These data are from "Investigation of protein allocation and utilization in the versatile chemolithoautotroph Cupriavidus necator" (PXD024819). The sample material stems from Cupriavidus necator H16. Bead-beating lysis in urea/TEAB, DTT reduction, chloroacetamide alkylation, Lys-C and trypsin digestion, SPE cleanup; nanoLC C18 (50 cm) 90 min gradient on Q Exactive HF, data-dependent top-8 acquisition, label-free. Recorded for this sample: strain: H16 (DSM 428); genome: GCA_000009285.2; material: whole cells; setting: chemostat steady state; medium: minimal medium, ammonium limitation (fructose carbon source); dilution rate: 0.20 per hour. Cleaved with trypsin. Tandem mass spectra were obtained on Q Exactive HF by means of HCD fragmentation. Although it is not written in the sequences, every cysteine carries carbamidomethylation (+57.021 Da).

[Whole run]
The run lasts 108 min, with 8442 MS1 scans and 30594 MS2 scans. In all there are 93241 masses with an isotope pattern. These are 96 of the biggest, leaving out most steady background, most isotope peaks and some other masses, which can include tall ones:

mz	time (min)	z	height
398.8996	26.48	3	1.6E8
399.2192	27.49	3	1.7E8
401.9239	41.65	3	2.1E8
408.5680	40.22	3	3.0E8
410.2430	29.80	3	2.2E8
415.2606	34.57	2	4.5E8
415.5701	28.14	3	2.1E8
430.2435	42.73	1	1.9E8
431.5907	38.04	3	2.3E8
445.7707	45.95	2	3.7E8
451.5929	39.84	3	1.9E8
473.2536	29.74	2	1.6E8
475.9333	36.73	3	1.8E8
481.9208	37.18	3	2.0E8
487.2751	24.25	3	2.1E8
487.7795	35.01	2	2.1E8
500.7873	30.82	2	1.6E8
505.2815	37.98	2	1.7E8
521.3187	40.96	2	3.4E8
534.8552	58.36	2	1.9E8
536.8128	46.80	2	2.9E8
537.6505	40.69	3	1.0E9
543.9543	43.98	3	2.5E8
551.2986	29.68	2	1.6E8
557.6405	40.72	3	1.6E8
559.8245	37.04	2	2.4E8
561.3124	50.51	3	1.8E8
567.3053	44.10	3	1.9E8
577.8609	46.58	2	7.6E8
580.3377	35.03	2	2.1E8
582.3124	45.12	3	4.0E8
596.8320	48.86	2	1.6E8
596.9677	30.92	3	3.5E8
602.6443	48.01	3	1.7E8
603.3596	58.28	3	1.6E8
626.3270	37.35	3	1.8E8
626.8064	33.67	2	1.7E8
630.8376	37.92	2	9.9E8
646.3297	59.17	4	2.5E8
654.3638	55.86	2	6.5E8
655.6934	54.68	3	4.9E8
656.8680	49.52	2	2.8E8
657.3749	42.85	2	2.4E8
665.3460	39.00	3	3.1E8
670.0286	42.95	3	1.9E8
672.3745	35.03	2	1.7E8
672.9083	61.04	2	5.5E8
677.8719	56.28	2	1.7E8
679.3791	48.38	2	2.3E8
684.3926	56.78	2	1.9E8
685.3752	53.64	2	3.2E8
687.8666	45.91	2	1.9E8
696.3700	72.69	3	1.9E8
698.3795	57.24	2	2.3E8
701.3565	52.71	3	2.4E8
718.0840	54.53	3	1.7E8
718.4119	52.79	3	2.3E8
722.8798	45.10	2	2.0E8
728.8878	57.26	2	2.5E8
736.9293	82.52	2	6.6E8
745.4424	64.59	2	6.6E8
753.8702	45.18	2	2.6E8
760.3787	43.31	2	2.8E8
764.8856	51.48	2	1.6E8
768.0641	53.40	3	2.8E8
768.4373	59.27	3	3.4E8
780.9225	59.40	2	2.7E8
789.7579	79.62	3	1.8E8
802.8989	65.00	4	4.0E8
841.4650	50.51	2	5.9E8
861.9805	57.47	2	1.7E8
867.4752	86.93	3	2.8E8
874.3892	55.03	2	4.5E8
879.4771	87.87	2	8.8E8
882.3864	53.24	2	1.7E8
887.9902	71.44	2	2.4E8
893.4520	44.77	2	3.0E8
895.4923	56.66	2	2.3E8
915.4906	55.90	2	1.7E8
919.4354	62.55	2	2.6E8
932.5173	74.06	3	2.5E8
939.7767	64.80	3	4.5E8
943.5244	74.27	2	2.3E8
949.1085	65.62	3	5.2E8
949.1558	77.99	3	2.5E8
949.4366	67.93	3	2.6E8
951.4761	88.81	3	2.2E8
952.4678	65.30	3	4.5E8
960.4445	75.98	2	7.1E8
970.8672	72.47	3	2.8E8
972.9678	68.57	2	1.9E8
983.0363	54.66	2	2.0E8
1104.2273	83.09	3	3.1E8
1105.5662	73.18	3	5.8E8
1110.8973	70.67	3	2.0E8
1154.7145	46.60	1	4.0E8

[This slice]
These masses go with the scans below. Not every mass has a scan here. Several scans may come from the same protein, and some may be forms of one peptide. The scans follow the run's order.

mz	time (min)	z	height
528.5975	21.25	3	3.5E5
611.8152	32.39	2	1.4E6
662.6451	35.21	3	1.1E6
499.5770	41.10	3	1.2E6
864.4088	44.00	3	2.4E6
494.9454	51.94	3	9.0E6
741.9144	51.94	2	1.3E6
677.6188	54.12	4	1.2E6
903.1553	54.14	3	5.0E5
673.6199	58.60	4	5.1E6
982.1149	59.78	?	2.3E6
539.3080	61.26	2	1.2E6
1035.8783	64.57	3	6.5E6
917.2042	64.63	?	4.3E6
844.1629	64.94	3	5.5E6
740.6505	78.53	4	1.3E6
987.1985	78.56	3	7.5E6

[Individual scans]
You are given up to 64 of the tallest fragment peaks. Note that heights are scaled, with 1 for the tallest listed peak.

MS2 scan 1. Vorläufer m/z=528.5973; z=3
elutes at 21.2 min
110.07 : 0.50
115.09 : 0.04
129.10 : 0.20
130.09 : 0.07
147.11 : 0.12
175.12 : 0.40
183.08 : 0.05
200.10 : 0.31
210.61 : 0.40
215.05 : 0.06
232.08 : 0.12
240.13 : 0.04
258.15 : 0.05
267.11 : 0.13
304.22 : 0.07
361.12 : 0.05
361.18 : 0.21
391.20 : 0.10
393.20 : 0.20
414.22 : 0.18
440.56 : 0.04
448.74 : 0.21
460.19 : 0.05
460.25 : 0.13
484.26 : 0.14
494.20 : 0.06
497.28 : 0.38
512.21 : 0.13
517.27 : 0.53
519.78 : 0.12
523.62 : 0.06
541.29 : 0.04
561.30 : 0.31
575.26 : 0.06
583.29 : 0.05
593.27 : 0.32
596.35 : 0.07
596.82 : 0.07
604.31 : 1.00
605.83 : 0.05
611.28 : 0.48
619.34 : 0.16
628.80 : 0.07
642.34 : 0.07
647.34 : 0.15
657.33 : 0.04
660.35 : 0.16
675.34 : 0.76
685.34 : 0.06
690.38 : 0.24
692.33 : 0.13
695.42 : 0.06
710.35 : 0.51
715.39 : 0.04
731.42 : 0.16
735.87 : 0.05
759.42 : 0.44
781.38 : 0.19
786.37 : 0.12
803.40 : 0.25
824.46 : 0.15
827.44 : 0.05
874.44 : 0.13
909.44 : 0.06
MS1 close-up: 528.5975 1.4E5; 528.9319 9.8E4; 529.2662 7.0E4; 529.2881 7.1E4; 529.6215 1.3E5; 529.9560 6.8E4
Best candidate: EHSGTVVAQASGVADR
Probability correct: 99%
Other possibilities: n/a
From: Ribosome maturation factor RimM (rimM, Q0KD80)
Assignments: Imm-H at 110.07, y1 at 175.12, internal-AQ at 200.10, internal-GTV-H2O at 240.13, internal-GTV at 258.15, b2 at 267.11, y3 at 361.18, b8^2+ at 391.20, y8-H2O^2+ at 393.20, y4 at 460.25, b5-H2O at 494.20, b5 at 512.21, y5 at 517.27, a6 at 583.29, b6-H2O at 593.27, y6 at 604.31, b6 at 611.28, y7-H2O at 657.33, y7 at 675.34, b7-H2O at 692.33, b7 at 710.35, b8 at 781.38, y8-NH3 at 786.37, y8 at 803.40, y9 at 874.44, b9 at 909.44
Likely interfering peptide: RGLMTTVHAATATQK (3+, m/z 529.29): y1 at 147.11, y6 at 619.34, b6 at 660.35, y7 at 690.38, b7 at 759.42, y8 at 827.44

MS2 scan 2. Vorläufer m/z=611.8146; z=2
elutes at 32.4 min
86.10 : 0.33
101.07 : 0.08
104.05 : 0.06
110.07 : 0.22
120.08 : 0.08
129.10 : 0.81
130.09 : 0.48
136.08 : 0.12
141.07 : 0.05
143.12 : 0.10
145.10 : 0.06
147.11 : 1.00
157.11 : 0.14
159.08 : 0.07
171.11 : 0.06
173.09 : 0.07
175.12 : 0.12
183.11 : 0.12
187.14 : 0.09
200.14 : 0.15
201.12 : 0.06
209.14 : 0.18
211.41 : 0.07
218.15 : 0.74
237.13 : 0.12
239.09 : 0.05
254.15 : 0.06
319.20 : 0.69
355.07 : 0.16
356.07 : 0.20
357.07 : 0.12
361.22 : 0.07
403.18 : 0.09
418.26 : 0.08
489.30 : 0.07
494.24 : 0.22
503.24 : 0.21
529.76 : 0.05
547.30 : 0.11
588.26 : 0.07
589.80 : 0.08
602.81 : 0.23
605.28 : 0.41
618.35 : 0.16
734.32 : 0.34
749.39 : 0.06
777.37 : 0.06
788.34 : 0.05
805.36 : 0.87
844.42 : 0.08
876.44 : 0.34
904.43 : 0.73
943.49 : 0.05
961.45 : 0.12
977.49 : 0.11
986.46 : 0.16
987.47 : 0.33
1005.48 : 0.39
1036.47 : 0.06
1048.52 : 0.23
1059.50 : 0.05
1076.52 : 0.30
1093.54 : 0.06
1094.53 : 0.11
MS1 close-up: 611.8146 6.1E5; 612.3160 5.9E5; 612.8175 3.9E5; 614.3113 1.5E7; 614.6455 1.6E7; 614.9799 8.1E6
Best candidate: RWFDEAVTAK
Probability correct: 99%
Other possibilities: n/a
From: Pyridoxine/pyridoxamine 5'-phosphate oxidase (pdxH, Q0K7Z0)
Assignments: Imm-F at 120.08, y1-H2O at 129.10, y1-NH3 at 130.09, internal-AV-CO at 143.12, internal-TA-CO at 145.10, y1 at 147.11, internal-AV at 171.11, internal-TA at 173.09, y2-H2O at 200.14, y2-NH3 at 201.12, y2 at 218.15, y3 at 319.20, b6^2+ at 403.18, y4 at 418.26, y5 at 489.30, b8-H2O^2+ at 494.24, b8^2+ at 503.24, b9-H2O^2+ at 529.76, b4-NH3 at 588.26, precursor-H2O^2+ at 602.81, b4 at 605.28, y6 at 618.35, b5 at 734.32, a6 at 777.37, b6-NH3 at 788.34, b6 at 805.36, a7 at 876.44, b7 at 904.43, a8 at 977.49, b8-H2O at 987.47, b8 at 1005.48, a9 at 1048.52, b9 at 1076.52

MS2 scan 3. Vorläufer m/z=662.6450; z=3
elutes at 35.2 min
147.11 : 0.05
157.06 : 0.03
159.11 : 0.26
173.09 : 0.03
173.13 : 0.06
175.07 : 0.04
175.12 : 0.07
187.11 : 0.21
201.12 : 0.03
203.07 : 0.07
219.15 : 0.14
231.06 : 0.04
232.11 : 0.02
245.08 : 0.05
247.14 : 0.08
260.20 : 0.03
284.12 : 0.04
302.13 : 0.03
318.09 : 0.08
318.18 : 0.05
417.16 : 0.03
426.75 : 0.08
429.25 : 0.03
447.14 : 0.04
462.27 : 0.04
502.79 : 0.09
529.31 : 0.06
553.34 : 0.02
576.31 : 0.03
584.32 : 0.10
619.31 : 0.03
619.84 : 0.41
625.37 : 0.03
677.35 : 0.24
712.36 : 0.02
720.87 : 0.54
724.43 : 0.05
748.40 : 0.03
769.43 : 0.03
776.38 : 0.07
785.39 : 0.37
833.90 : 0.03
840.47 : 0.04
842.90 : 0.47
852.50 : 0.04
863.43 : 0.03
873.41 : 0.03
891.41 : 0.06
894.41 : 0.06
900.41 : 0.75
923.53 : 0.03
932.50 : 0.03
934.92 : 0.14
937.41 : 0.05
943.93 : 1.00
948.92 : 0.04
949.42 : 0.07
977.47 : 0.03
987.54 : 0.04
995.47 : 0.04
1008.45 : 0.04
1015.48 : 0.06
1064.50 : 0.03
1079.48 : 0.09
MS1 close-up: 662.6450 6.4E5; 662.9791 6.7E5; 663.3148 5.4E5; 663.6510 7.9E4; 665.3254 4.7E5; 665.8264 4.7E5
Best candidate: VSDDESDAYFATRPLGSR
Probability correct: 99%
Other possibilities: n/a
From: Pyridoxine/pyridoxamine 5'-phosphate oxidase (pdxH, Q0K7Z0)
Assignments: a2 at 159.11, internal-AT at 173.09, internal-SD-CO at 175.07, y1 at 175.12, b2 at 187.11, internal-SD at 203.07, internal-DD at 231.06, internal-DE at 245.08, b3-H2O at 284.12, b3 at 302.13, internal-SDD at 318.09, b4 at 417.16, y8^2+ at 429.25, internal-SDDE at 447.14, y9^2+ at 502.79, y5 at 529.31, y10^2+ at 584.32, y11^2+ at 619.84, y12^2+ at 677.35, y13^2+ at 720.87, y7-NH3 at 769.43, y14-H2O^2+ at 776.38, y14^2+ at 785.39, y15-H2O^2+ at 833.90, y8-NH3 at 840.47, y15^2+ at 842.90, y16-H2O^2+ at 891.41, y16^2+ at 900.41, y17-H2O^2+ at 934.92, y17^2+ at 943.93, y9-NH3 at 987.54

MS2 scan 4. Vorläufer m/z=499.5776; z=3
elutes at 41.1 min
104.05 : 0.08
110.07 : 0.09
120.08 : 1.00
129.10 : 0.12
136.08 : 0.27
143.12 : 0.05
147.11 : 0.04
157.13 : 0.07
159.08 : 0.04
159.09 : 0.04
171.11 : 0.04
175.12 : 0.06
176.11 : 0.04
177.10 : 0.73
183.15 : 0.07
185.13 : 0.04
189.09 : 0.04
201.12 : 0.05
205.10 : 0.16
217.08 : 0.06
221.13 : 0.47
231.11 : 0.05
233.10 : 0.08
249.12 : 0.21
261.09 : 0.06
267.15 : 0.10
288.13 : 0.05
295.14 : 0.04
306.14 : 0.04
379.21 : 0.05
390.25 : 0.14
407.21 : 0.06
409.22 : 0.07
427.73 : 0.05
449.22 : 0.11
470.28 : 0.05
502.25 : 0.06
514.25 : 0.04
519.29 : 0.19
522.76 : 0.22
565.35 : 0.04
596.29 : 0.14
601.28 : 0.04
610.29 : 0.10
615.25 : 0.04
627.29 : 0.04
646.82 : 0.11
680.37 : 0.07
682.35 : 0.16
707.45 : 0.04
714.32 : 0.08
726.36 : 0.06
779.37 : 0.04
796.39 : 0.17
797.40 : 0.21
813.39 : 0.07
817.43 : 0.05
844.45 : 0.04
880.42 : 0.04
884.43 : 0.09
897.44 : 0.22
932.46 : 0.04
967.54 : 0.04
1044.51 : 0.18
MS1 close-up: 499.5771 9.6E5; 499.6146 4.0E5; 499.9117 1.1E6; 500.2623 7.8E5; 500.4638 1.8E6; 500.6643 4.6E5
Best candidate: GFTFFTNYESRK
Probability correct: 99%
Other possibilities: n/a
From: Pyridoxine/pyridoxamine 5'-phosphate oxidase (pdxH, Q0K7Z0)
Assignments: Imm-F at 120.08, y1-H2O at 129.10, Imm-Y at 136.08, y1 at 147.11, a2 at 177.10, internal-ES-CO at 189.09, b2 at 205.10, internal-ES at 217.08, internal-FT-CO at 221.13, internal-FT-H2O at 231.11, internal-FT at 249.12, internal-FF-CO at 267.15, b3-H2O at 288.13, internal-FF at 295.14, b3 at 306.14, y3 at 390.25, y7^2+ at 449.22, y8-NH3^2+ at 514.25, y4 at 519.29, y8^2+ at 522.76, y9^2+ at 596.29, y10^2+ at 646.82, y5 at 682.35, y6-NH3 at 779.37, y6 at 796.39, y7-NH3 at 880.42, y7 at 897.44, y8 at 1044.51

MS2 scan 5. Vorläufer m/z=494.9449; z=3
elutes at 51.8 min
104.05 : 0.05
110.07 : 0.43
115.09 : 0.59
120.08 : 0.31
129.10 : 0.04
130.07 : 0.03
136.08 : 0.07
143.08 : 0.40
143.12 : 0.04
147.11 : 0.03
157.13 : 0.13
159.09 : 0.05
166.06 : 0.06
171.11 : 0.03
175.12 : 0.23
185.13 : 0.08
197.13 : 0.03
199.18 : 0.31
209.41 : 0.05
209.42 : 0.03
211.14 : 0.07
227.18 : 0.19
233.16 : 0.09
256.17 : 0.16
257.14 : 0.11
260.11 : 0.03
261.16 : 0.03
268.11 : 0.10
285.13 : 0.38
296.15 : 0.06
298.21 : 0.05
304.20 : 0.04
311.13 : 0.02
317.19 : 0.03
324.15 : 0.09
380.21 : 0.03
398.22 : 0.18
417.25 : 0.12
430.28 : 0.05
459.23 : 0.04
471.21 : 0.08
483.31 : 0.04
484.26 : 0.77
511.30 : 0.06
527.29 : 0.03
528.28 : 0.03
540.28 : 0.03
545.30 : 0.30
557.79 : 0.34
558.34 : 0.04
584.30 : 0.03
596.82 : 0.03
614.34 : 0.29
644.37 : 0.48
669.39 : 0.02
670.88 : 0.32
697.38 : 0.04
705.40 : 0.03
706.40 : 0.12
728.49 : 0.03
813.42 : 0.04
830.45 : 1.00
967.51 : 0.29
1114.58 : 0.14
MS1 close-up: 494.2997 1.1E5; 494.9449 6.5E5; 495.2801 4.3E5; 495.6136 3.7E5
Best candidate: AALLFHWVQLER
Probability correct: 99%
Other possibilities: n/a
From: Pyridoxine/pyridoxamine 5'-phosphate oxidase (pdxH, Q0K7Z0)
Assignments: Imm-H at 110.07, a2 at 115.09, Imm-F at 120.08, b2 at 143.08, internal-AL-CO at 157.13, Imm-W at 159.09, y1 at 175.12, internal-AL at 185.13, internal-LL-CO at 199.18, internal-LL at 227.18, internal-LF-CO at 233.16, b3 at 256.17, internal-FH-CO at 257.14, internal-LF at 261.16, internal-FH at 285.13, internal-HW-CO at 296.15, internal-ALL at 298.21, internal-HW at 324.15, internal-LFH at 398.22, y3 at 417.25, internal-FHW at 471.21, y7^2+ at 484.26, internal-LLFH at 511.30, y4-H2O at 527.29, y4-NH3 at 528.28, y4 at 545.30, y8^2+ at 557.79, internal-LFHW at 584.30, y9^2+ at 614.34, y5 at 644.37, y10^2+ at 670.88, y11^2+ at 706.40, y6-NH3 at 813.42, y6 at 830.45, y7 at 967.51, y8 at 1114.58

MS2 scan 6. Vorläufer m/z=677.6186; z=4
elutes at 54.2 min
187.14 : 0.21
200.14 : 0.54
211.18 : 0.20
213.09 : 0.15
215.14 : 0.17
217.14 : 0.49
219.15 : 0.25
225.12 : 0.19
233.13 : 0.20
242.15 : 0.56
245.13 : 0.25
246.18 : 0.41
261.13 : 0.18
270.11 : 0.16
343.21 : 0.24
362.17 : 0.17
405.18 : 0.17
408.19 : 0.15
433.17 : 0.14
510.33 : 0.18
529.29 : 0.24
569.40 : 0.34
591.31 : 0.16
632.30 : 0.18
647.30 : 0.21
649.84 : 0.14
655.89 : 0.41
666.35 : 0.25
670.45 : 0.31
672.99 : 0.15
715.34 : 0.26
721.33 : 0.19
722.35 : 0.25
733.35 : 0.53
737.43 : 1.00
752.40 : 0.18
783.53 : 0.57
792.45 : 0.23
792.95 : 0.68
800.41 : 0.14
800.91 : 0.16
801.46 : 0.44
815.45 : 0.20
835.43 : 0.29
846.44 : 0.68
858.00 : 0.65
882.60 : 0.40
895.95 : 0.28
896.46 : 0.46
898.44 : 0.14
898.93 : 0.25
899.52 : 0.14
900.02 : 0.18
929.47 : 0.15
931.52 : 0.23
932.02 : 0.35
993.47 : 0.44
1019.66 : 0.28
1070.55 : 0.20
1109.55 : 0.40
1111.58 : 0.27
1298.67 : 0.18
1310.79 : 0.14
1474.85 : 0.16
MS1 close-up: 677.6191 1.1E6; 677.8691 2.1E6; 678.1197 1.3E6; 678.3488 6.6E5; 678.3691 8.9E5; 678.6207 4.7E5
Best candidate: AKPDGYTLM(+15.99)LQYSGFHVITPLLVK
Probability correct: 99%
Other possibilities: n/a
From: Probable extra-cytoplasmic solute receptor (H16_A2384, Q0K942)
Assignments: internal-TL-CO at 187.14, b2 at 200.14, internal-PD at 213.09, internal-TL at 215.14, internal-LM(+15.99)-CO at 233.13, internal-LQ at 242.15, y2 at 246.18, internal-LM(+15.99) at 261.13, internal-PDG at 270.11, internal-TLM(+15.99) at 362.17, internal-PDGY at 433.17, y9^2+ at 510.33, y5 at 569.40, b6 at 632.30, internal-PDGYTL at 647.30, y12^2+ at 655.89, y6 at 670.45, b7-H2O at 715.34, b7 at 733.35, y13^2+ at 737.43, y7 at 783.53, y14-H2O^2+ at 792.45, y14-NH3^2+ at 792.95, y14^2+ at 801.46, b8 at 846.44, y15^2+ at 858.00, y8 at 882.60, y16-CH4SO^2+ at 899.52, y16-CH4SO^2+ iso1 at 900.02, b9-CH4SO at 929.47, y16^2+ at 931.52, y16^2+ iso1 at 932.02, b9 at 993.47, y9 at 1019.66, b20-H2O^2+ at 1109.55, y12 at 1310.79

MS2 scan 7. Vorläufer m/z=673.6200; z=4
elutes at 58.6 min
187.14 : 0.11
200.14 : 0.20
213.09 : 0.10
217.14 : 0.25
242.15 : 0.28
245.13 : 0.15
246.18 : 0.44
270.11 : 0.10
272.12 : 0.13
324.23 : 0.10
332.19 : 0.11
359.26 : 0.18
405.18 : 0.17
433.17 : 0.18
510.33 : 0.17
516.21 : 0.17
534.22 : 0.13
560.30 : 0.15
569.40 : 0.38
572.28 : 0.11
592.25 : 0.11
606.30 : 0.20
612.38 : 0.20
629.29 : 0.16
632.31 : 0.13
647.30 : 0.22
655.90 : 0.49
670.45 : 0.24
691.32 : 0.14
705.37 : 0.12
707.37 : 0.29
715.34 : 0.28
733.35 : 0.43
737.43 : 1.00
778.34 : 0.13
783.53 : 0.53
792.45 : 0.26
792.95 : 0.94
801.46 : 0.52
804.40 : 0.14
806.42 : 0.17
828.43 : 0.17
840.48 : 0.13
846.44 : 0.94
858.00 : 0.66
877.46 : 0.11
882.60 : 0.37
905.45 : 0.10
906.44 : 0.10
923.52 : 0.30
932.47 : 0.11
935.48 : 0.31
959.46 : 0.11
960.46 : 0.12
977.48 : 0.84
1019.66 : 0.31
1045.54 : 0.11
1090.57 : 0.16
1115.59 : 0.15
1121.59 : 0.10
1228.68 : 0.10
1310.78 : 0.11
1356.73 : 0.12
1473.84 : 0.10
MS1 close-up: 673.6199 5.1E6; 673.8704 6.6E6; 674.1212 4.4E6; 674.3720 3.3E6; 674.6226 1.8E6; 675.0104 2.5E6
Relative to scan 6, the neutral mass is about 15.99 Da lighter. The peaks in common include scan 6's y8, y9, y9^2+, y12, y12^2+, y13^2+, y14^2+ and y15^2+. Shifted by that mass, divided by the ion's charge: that scan's b9 to 977.48, y16^2+ to 923.52.
Best candidate: AKPDGYTLMLQYSGFHVITPLLVK
Probability correct: 99%
Other possibilities: n/a
From: Probable extra-cytoplasmic solute receptor (H16_A2384, Q0K942)
Assignments: b2 at 200.14, internal-PD at 213.09, internal-LM-CO at 217.14, internal-LQ at 242.15, internal-LM at 245.13, y2 at 246.18, internal-PDG at 270.11, internal-PLL at 324.23, y3 at 359.26, internal-PDGY at 433.17, y9^2+ at 510.33, internal-PDGYT at 534.22, y5 at 569.40, y11^2+ at 612.38, b6 at 632.31, internal-PDGYTL at 647.30, y12^2+ at 655.90, y6 at 670.45, b7-H2O at 715.34, b7 at 733.35, y13^2+ at 737.43, y7 at 783.53, y14-H2O^2+ at 792.45, y14-NH3^2+ at 792.95, y14^2+ at 801.46, b8-H2O at 828.43, b8 at 846.44, y15^2+ at 858.00, y8 at 882.60, y16^2+ at 923.52, b9-H2O at 959.46, b9-H2O iso1 at 960.46, b9 at 977.48, y9 at 1019.66, b10 at 1090.57, y12 at 1310.78, y13 at 1473.84
Likely interfering peptide: AAELQAGGSLSVDLFEVGQK (3+, m/z 673.68): b3 at 272.12, y3 at 332.19, y5 at 560.30, y6 at 707.37, y8 at 935.48, y10 at 1121.59

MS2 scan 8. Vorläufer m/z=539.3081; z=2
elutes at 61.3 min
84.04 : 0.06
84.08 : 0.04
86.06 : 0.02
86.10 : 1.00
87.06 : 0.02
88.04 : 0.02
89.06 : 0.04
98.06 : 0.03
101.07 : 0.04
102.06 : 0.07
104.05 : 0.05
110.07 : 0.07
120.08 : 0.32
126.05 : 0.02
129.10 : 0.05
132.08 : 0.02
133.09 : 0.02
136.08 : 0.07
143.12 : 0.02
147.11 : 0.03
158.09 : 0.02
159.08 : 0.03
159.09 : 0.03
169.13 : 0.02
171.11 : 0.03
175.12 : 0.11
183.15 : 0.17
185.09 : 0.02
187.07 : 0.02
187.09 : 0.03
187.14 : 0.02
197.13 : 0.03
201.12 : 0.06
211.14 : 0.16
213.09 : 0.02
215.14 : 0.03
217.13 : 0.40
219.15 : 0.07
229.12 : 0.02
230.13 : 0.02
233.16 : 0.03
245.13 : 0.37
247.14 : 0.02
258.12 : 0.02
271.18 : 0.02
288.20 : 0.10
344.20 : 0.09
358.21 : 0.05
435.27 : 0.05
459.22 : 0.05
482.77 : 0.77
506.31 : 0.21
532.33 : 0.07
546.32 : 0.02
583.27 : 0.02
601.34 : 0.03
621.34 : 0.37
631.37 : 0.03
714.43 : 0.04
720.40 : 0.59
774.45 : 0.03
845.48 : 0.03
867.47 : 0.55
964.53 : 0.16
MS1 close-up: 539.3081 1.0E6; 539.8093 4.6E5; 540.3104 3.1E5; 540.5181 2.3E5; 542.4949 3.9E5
Best candidate: IPFVDAFLR
Probability correct: 99%
Other possibilities: n/a
From: Ribosome maturation factor RimM (rimM, Q0KD80)
Assignments: Imm-L/I at 86.10, Imm-D at 88.04, Imm-F at 120.08, y1-NH3 at 158.09, internal-DA-CO at 159.08, y1 at 175.12, a2 at 183.15, internal-DA at 187.07, b2 at 211.14, internal-PF-CO at 217.13, internal-FV-CO at 219.15, internal-PF at 245.13, internal-FV at 247.14, y2-NH3 at 271.18, y2 at 288.20, internal-PFV at 344.20, b3 at 358.21, y3 at 435.27, internal-PFVD at 459.22, y8^2+ at 482.77, y4 at 506.31, y5 at 621.34, y6 at 720.40, y7 at 867.47, y8 at 964.53

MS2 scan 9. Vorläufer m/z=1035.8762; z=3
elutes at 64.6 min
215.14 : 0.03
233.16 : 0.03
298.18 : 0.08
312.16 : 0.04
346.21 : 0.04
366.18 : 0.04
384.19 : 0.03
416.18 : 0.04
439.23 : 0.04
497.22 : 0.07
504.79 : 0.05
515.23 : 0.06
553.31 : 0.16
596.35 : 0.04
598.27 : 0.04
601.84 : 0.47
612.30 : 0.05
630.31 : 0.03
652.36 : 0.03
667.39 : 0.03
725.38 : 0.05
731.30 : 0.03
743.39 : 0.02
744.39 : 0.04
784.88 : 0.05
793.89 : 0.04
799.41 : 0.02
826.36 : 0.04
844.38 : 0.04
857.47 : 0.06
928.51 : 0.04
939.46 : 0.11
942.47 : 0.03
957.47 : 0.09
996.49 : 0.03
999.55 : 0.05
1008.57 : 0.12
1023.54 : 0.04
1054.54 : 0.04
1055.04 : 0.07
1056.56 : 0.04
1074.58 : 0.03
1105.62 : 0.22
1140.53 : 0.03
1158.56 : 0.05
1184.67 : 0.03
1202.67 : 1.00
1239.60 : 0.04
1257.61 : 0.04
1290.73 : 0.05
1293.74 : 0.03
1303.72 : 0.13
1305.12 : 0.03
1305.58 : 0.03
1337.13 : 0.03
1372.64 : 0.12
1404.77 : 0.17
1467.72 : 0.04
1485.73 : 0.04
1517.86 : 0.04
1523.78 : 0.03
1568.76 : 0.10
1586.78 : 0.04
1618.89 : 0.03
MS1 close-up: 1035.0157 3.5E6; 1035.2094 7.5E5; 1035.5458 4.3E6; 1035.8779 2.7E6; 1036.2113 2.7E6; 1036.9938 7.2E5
Best candidate: GTGPAMTDLLGGSVDLTITTPPPLMAHIAAGK picked at isotope +2
Probability correct: 99%
Other possibilities: n/a
From: Probable extra-cytoplasmic solute receptor (H16_A2384, Q0K942)
Assignments: internal-LT at 215.14, y4 at 346.21, b5-H2O at 366.18, b5 at 384.19, b6-H2O at 497.22, y10^2+ at 504.79, b6 at 515.23, y11^2+ at 553.31, y6 at 596.35, b7-H2O at 598.27, y12^2+ at 601.84, y13^2+ at 652.36, y7 at 667.39, b8 at 731.30, b10-H2O at 939.46, b10 at 957.47, b11-H2O at 996.49, y10 at 1008.57, y11 at 1105.62, b13-H2O at 1140.53, y12 at 1202.67, b14-H2O at 1239.60, b14 at 1257.61, y13 at 1303.72, b15 at 1372.64, y14 at 1404.77, b16-H2O at 1467.72, b16 at 1485.73, y15 at 1517.86, b17-H2O at 1568.76, b17 at 1586.78, y16 at 1618.89

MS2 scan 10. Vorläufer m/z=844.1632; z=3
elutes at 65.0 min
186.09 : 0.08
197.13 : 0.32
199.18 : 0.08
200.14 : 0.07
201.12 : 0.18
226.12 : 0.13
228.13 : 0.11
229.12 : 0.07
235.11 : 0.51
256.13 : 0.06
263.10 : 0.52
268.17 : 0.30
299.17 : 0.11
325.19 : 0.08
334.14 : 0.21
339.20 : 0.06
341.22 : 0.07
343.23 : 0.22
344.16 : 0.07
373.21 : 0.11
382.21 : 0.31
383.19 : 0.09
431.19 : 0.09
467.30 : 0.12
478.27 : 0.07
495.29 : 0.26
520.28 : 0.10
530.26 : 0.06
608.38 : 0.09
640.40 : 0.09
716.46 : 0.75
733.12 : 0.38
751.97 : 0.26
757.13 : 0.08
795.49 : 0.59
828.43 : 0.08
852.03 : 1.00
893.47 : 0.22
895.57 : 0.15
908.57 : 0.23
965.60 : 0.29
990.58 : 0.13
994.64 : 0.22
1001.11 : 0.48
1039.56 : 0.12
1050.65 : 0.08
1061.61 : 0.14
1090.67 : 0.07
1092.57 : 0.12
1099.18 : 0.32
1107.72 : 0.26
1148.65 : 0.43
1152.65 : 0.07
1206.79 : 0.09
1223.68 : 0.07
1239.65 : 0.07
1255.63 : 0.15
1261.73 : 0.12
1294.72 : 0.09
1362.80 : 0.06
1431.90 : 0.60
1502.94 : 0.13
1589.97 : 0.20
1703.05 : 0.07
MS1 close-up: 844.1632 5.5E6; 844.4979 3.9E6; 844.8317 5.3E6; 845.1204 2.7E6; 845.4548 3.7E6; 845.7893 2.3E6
Best candidate: DFAPVANILSAPQVLVVRPSLPVK
Probability correct: 99%
Other possibilities: n/a
From: Probable extra-cytoplasmic solute receptor (H16_A2384, Q0K942)
Assignments: internal-AN at 186.09, internal-PV at 197.13, internal-NI-CO at 200.14, internal-LS at 201.12, internal-PQ at 226.12, internal-NI at 228.13, a2 at 235.11, internal-SAP at 256.13, b2 at 263.10, internal-APV at 268.17, internal-ANI at 299.17, internal-PQV at 325.19, b3 at 334.14, internal-APVA at 339.20, internal-NIL at 341.22, y3 at 343.23, internal-PVAN at 382.21, b4 at 431.19, internal-PVANI at 495.29, b5 at 530.26, internal-PVANIL at 608.38, y6 at 640.40, y13^2+ at 716.46, y21^3+ at 733.12, y14^2+ at 751.97, y15^2+ at 795.49, b8 at 828.43, y16^2+ at 852.03, y8 at 895.57, y17^2+ at 908.57, y18^2+ at 965.60, y9 at 994.64, y19^2+ at 1001.11, y20^2+ at 1050.65, y21^2+ at 1099.18, y10 at 1107.72, y11 at 1206.79, y13 at 1431.90, y14 at 1502.94, y15 at 1589.97, y16 at 1703.05
Likely interfering peptide: LILSGFHEAALAAFGAAPYIFPEK (3+, m/z 845.12): y3 at 373.21, y4 at 520.28, y7 at 893.47, b10 at 1039.56, y10 at 1092.57, b11 at 1152.65, b12 at 1223.68, b13 at 1294.72

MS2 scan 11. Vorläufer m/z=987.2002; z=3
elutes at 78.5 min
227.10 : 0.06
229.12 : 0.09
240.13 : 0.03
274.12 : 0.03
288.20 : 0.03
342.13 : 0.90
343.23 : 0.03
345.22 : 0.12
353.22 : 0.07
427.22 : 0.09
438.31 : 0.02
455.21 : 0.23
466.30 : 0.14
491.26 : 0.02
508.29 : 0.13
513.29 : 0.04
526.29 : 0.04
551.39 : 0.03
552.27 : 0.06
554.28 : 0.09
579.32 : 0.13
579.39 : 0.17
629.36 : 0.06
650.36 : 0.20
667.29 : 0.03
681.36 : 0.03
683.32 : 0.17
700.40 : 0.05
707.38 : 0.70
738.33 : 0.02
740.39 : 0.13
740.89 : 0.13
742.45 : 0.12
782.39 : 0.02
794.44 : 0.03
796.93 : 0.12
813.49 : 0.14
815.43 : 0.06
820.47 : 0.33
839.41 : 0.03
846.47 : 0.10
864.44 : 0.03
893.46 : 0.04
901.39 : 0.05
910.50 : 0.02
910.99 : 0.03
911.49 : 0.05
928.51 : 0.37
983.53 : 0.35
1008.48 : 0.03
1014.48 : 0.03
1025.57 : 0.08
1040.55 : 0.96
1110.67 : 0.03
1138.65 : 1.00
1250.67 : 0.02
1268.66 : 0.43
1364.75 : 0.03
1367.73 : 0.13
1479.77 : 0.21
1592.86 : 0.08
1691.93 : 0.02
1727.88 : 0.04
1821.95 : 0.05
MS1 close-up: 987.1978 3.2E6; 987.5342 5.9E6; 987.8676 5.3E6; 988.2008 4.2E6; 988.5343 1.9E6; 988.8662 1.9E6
Best candidate: LPAALLYADPLPEDLVEVGYIGAAYGIR
Probability correct: 90%
Other possibilities: PLAALLYADPLPEDLVEVGYIGAAYGIR [5%]
From: Ribosome maturation factor RimM (rimM, Q0KD80)
Assignments (top candidate): internal-PE at 227.10, internal-DL at 229.12, internal-PAA at 240.13, y2 at 288.20, internal-PED at 342.13, y3 at 345.22, b4 at 353.22, a5 at 438.31, internal-LPED at 455.21, b5 at 466.30, y4-NH3 at 491.26, y4 at 508.29, a6 at 551.39, internal-PLPED at 552.27, internal-PEDLV at 554.28, y5 at 579.32, b6 at 579.39, internal-PAALLY at 629.36, y6 at 650.36, internal-PEDLVE at 683.32, y7 at 707.38, b7 at 742.45, b8 at 813.49, y8 at 820.47, b9-H2O at 910.50, b9 at 928.51, y9 at 983.53, b10 at 1025.57, y10 at 1040.55, b11 at 1138.65, y12 at 1268.66, b13 at 1364.75, y13 at 1367.73, b14 at 1479.77, b15 at 1592.86, b16 at 1691.93, y17 at 1821.95

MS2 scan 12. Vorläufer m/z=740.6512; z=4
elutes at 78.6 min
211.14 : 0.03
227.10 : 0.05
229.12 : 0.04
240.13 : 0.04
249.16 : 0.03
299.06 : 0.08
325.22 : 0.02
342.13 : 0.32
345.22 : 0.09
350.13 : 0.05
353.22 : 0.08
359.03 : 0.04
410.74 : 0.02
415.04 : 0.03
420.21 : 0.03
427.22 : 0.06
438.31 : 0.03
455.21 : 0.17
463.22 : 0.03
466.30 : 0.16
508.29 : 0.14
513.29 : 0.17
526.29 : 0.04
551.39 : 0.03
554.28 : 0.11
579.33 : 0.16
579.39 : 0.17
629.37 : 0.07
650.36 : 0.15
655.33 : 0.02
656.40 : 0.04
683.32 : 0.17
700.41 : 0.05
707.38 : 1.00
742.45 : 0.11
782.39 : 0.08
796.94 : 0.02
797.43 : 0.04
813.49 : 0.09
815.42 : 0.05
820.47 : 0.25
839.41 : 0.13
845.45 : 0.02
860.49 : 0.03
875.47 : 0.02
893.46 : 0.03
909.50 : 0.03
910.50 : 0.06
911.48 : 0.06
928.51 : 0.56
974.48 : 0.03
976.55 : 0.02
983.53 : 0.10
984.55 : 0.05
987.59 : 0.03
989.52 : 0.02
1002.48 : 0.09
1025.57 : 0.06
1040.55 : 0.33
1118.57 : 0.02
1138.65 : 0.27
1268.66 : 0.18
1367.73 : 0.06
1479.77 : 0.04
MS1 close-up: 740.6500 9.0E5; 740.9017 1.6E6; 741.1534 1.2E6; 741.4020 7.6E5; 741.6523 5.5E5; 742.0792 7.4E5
Same neutral mass as scan 11, at another charge and at about the same time. Shared peaks include that scan's y5, y6, y7, y8, y9, y10, y12 and y13.
Best candidate: LPAALLYADPLPEDLVEVGYIGAAYGIR
Probability correct: 99%
Other possibilities: n/a
From: Ribosome maturation factor RimM (rimM, Q0KD80)
Assignments: b2 at 211.14, internal-PE at 227.10, internal-DL at 229.12, internal-PAA at 240.13, a4 at 325.22, internal-PED at 342.13, y3 at 345.22, internal-YAD at 350.13, b4 at 353.22, y8^2+ at 410.74, a5 at 438.31, internal-LPED at 455.21, internal-LYAD at 463.22, b5 at 466.30, y4 at 508.29, a6 at 551.39, internal-PEDLV at 554.28, y5 at 579.33, b6 at 579.39, internal-PAALLY at 629.37, y6 at 650.36, internal-PEDLVE at 683.32, y7 at 707.38, b7 at 742.45, b8 at 813.49, y8 at 820.47, b9-H2O at 910.50, y17^2+ at 911.48, b9 at 928.51, y9 at 983.53, b10 at 1025.57, y10 at 1040.55, b11 at 1138.65, y12 at 1268.66, y13 at 1367.73, b14 at 1479.77

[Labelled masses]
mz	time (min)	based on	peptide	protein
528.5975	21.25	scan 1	EHSGTVVAQASGVADR	rimM
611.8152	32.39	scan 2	RWFDEAVTAK	pdxH
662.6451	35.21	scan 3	VSDDESDAYFATRPLGSR	pdxH
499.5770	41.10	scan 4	GFTFFTNYESRK	pdxH
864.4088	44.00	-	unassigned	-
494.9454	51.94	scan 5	AALLFHWVQLER	pdxH
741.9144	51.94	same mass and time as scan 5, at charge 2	AALLFHWVQLER	pdxH
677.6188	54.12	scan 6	AKPDGYTLM(+15.99)LQYSGFHVITPLLVK	Probable extra-cytoplasmic solute receptor (Q0K942)
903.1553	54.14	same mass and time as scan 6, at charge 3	AKPDGYTLM(+15.99)LQYSGFHVITPLLVK	Probable extra-cytoplasmic solute receptor (Q0K942)
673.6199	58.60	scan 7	AKPDGYTLMLQYSGFHVITPLLVK	Probable extra-cytoplasmic solute receptor (Q0K942)
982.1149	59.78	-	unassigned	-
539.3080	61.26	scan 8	IPFVDAFLR	rimM
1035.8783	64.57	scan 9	GTGPAMTDLLGGSVDLTITTPPPLMAHIAAGK picked at isotope +2	Probable extra-cytoplasmic solute receptor (Q0K942)
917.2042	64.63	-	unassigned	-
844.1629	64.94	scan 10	DFAPVANILSAPQVLVVRPSLPVK	Probable extra-cytoplasmic solute receptor (Q0K942)
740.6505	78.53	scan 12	LPAALLYADPLPEDLVEVGYIGAAYGIR	rimM
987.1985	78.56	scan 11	LPAALLYADPLPEDLVEVGYIGAAYGIR	rimM

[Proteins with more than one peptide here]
- Scans 1, 8, 11 and 12: 3 peptides of Ribosome maturation factor RimM (rimM, Q0KD80). These scans cover residues 29-56, 107-122 and 197-205 of its 222 residues.
- Scans 2, 3, 4 and 5: 4 peptides of Pyridoxine/pyridoxamine 5'-phosphate oxidase (pdxH, Q0K7Z0). These scans cover residues 31-40, 72-83, 93-104 and 115-132 of its 212 residues.
- Scans 6, 7, 9 and 10: 3 peptides of Probable extra-cytoplasmic solute receptor (H16_A2384, Q0K942). These scans cover residues 97-120, 129-152 and 201-232 of its 338 residues.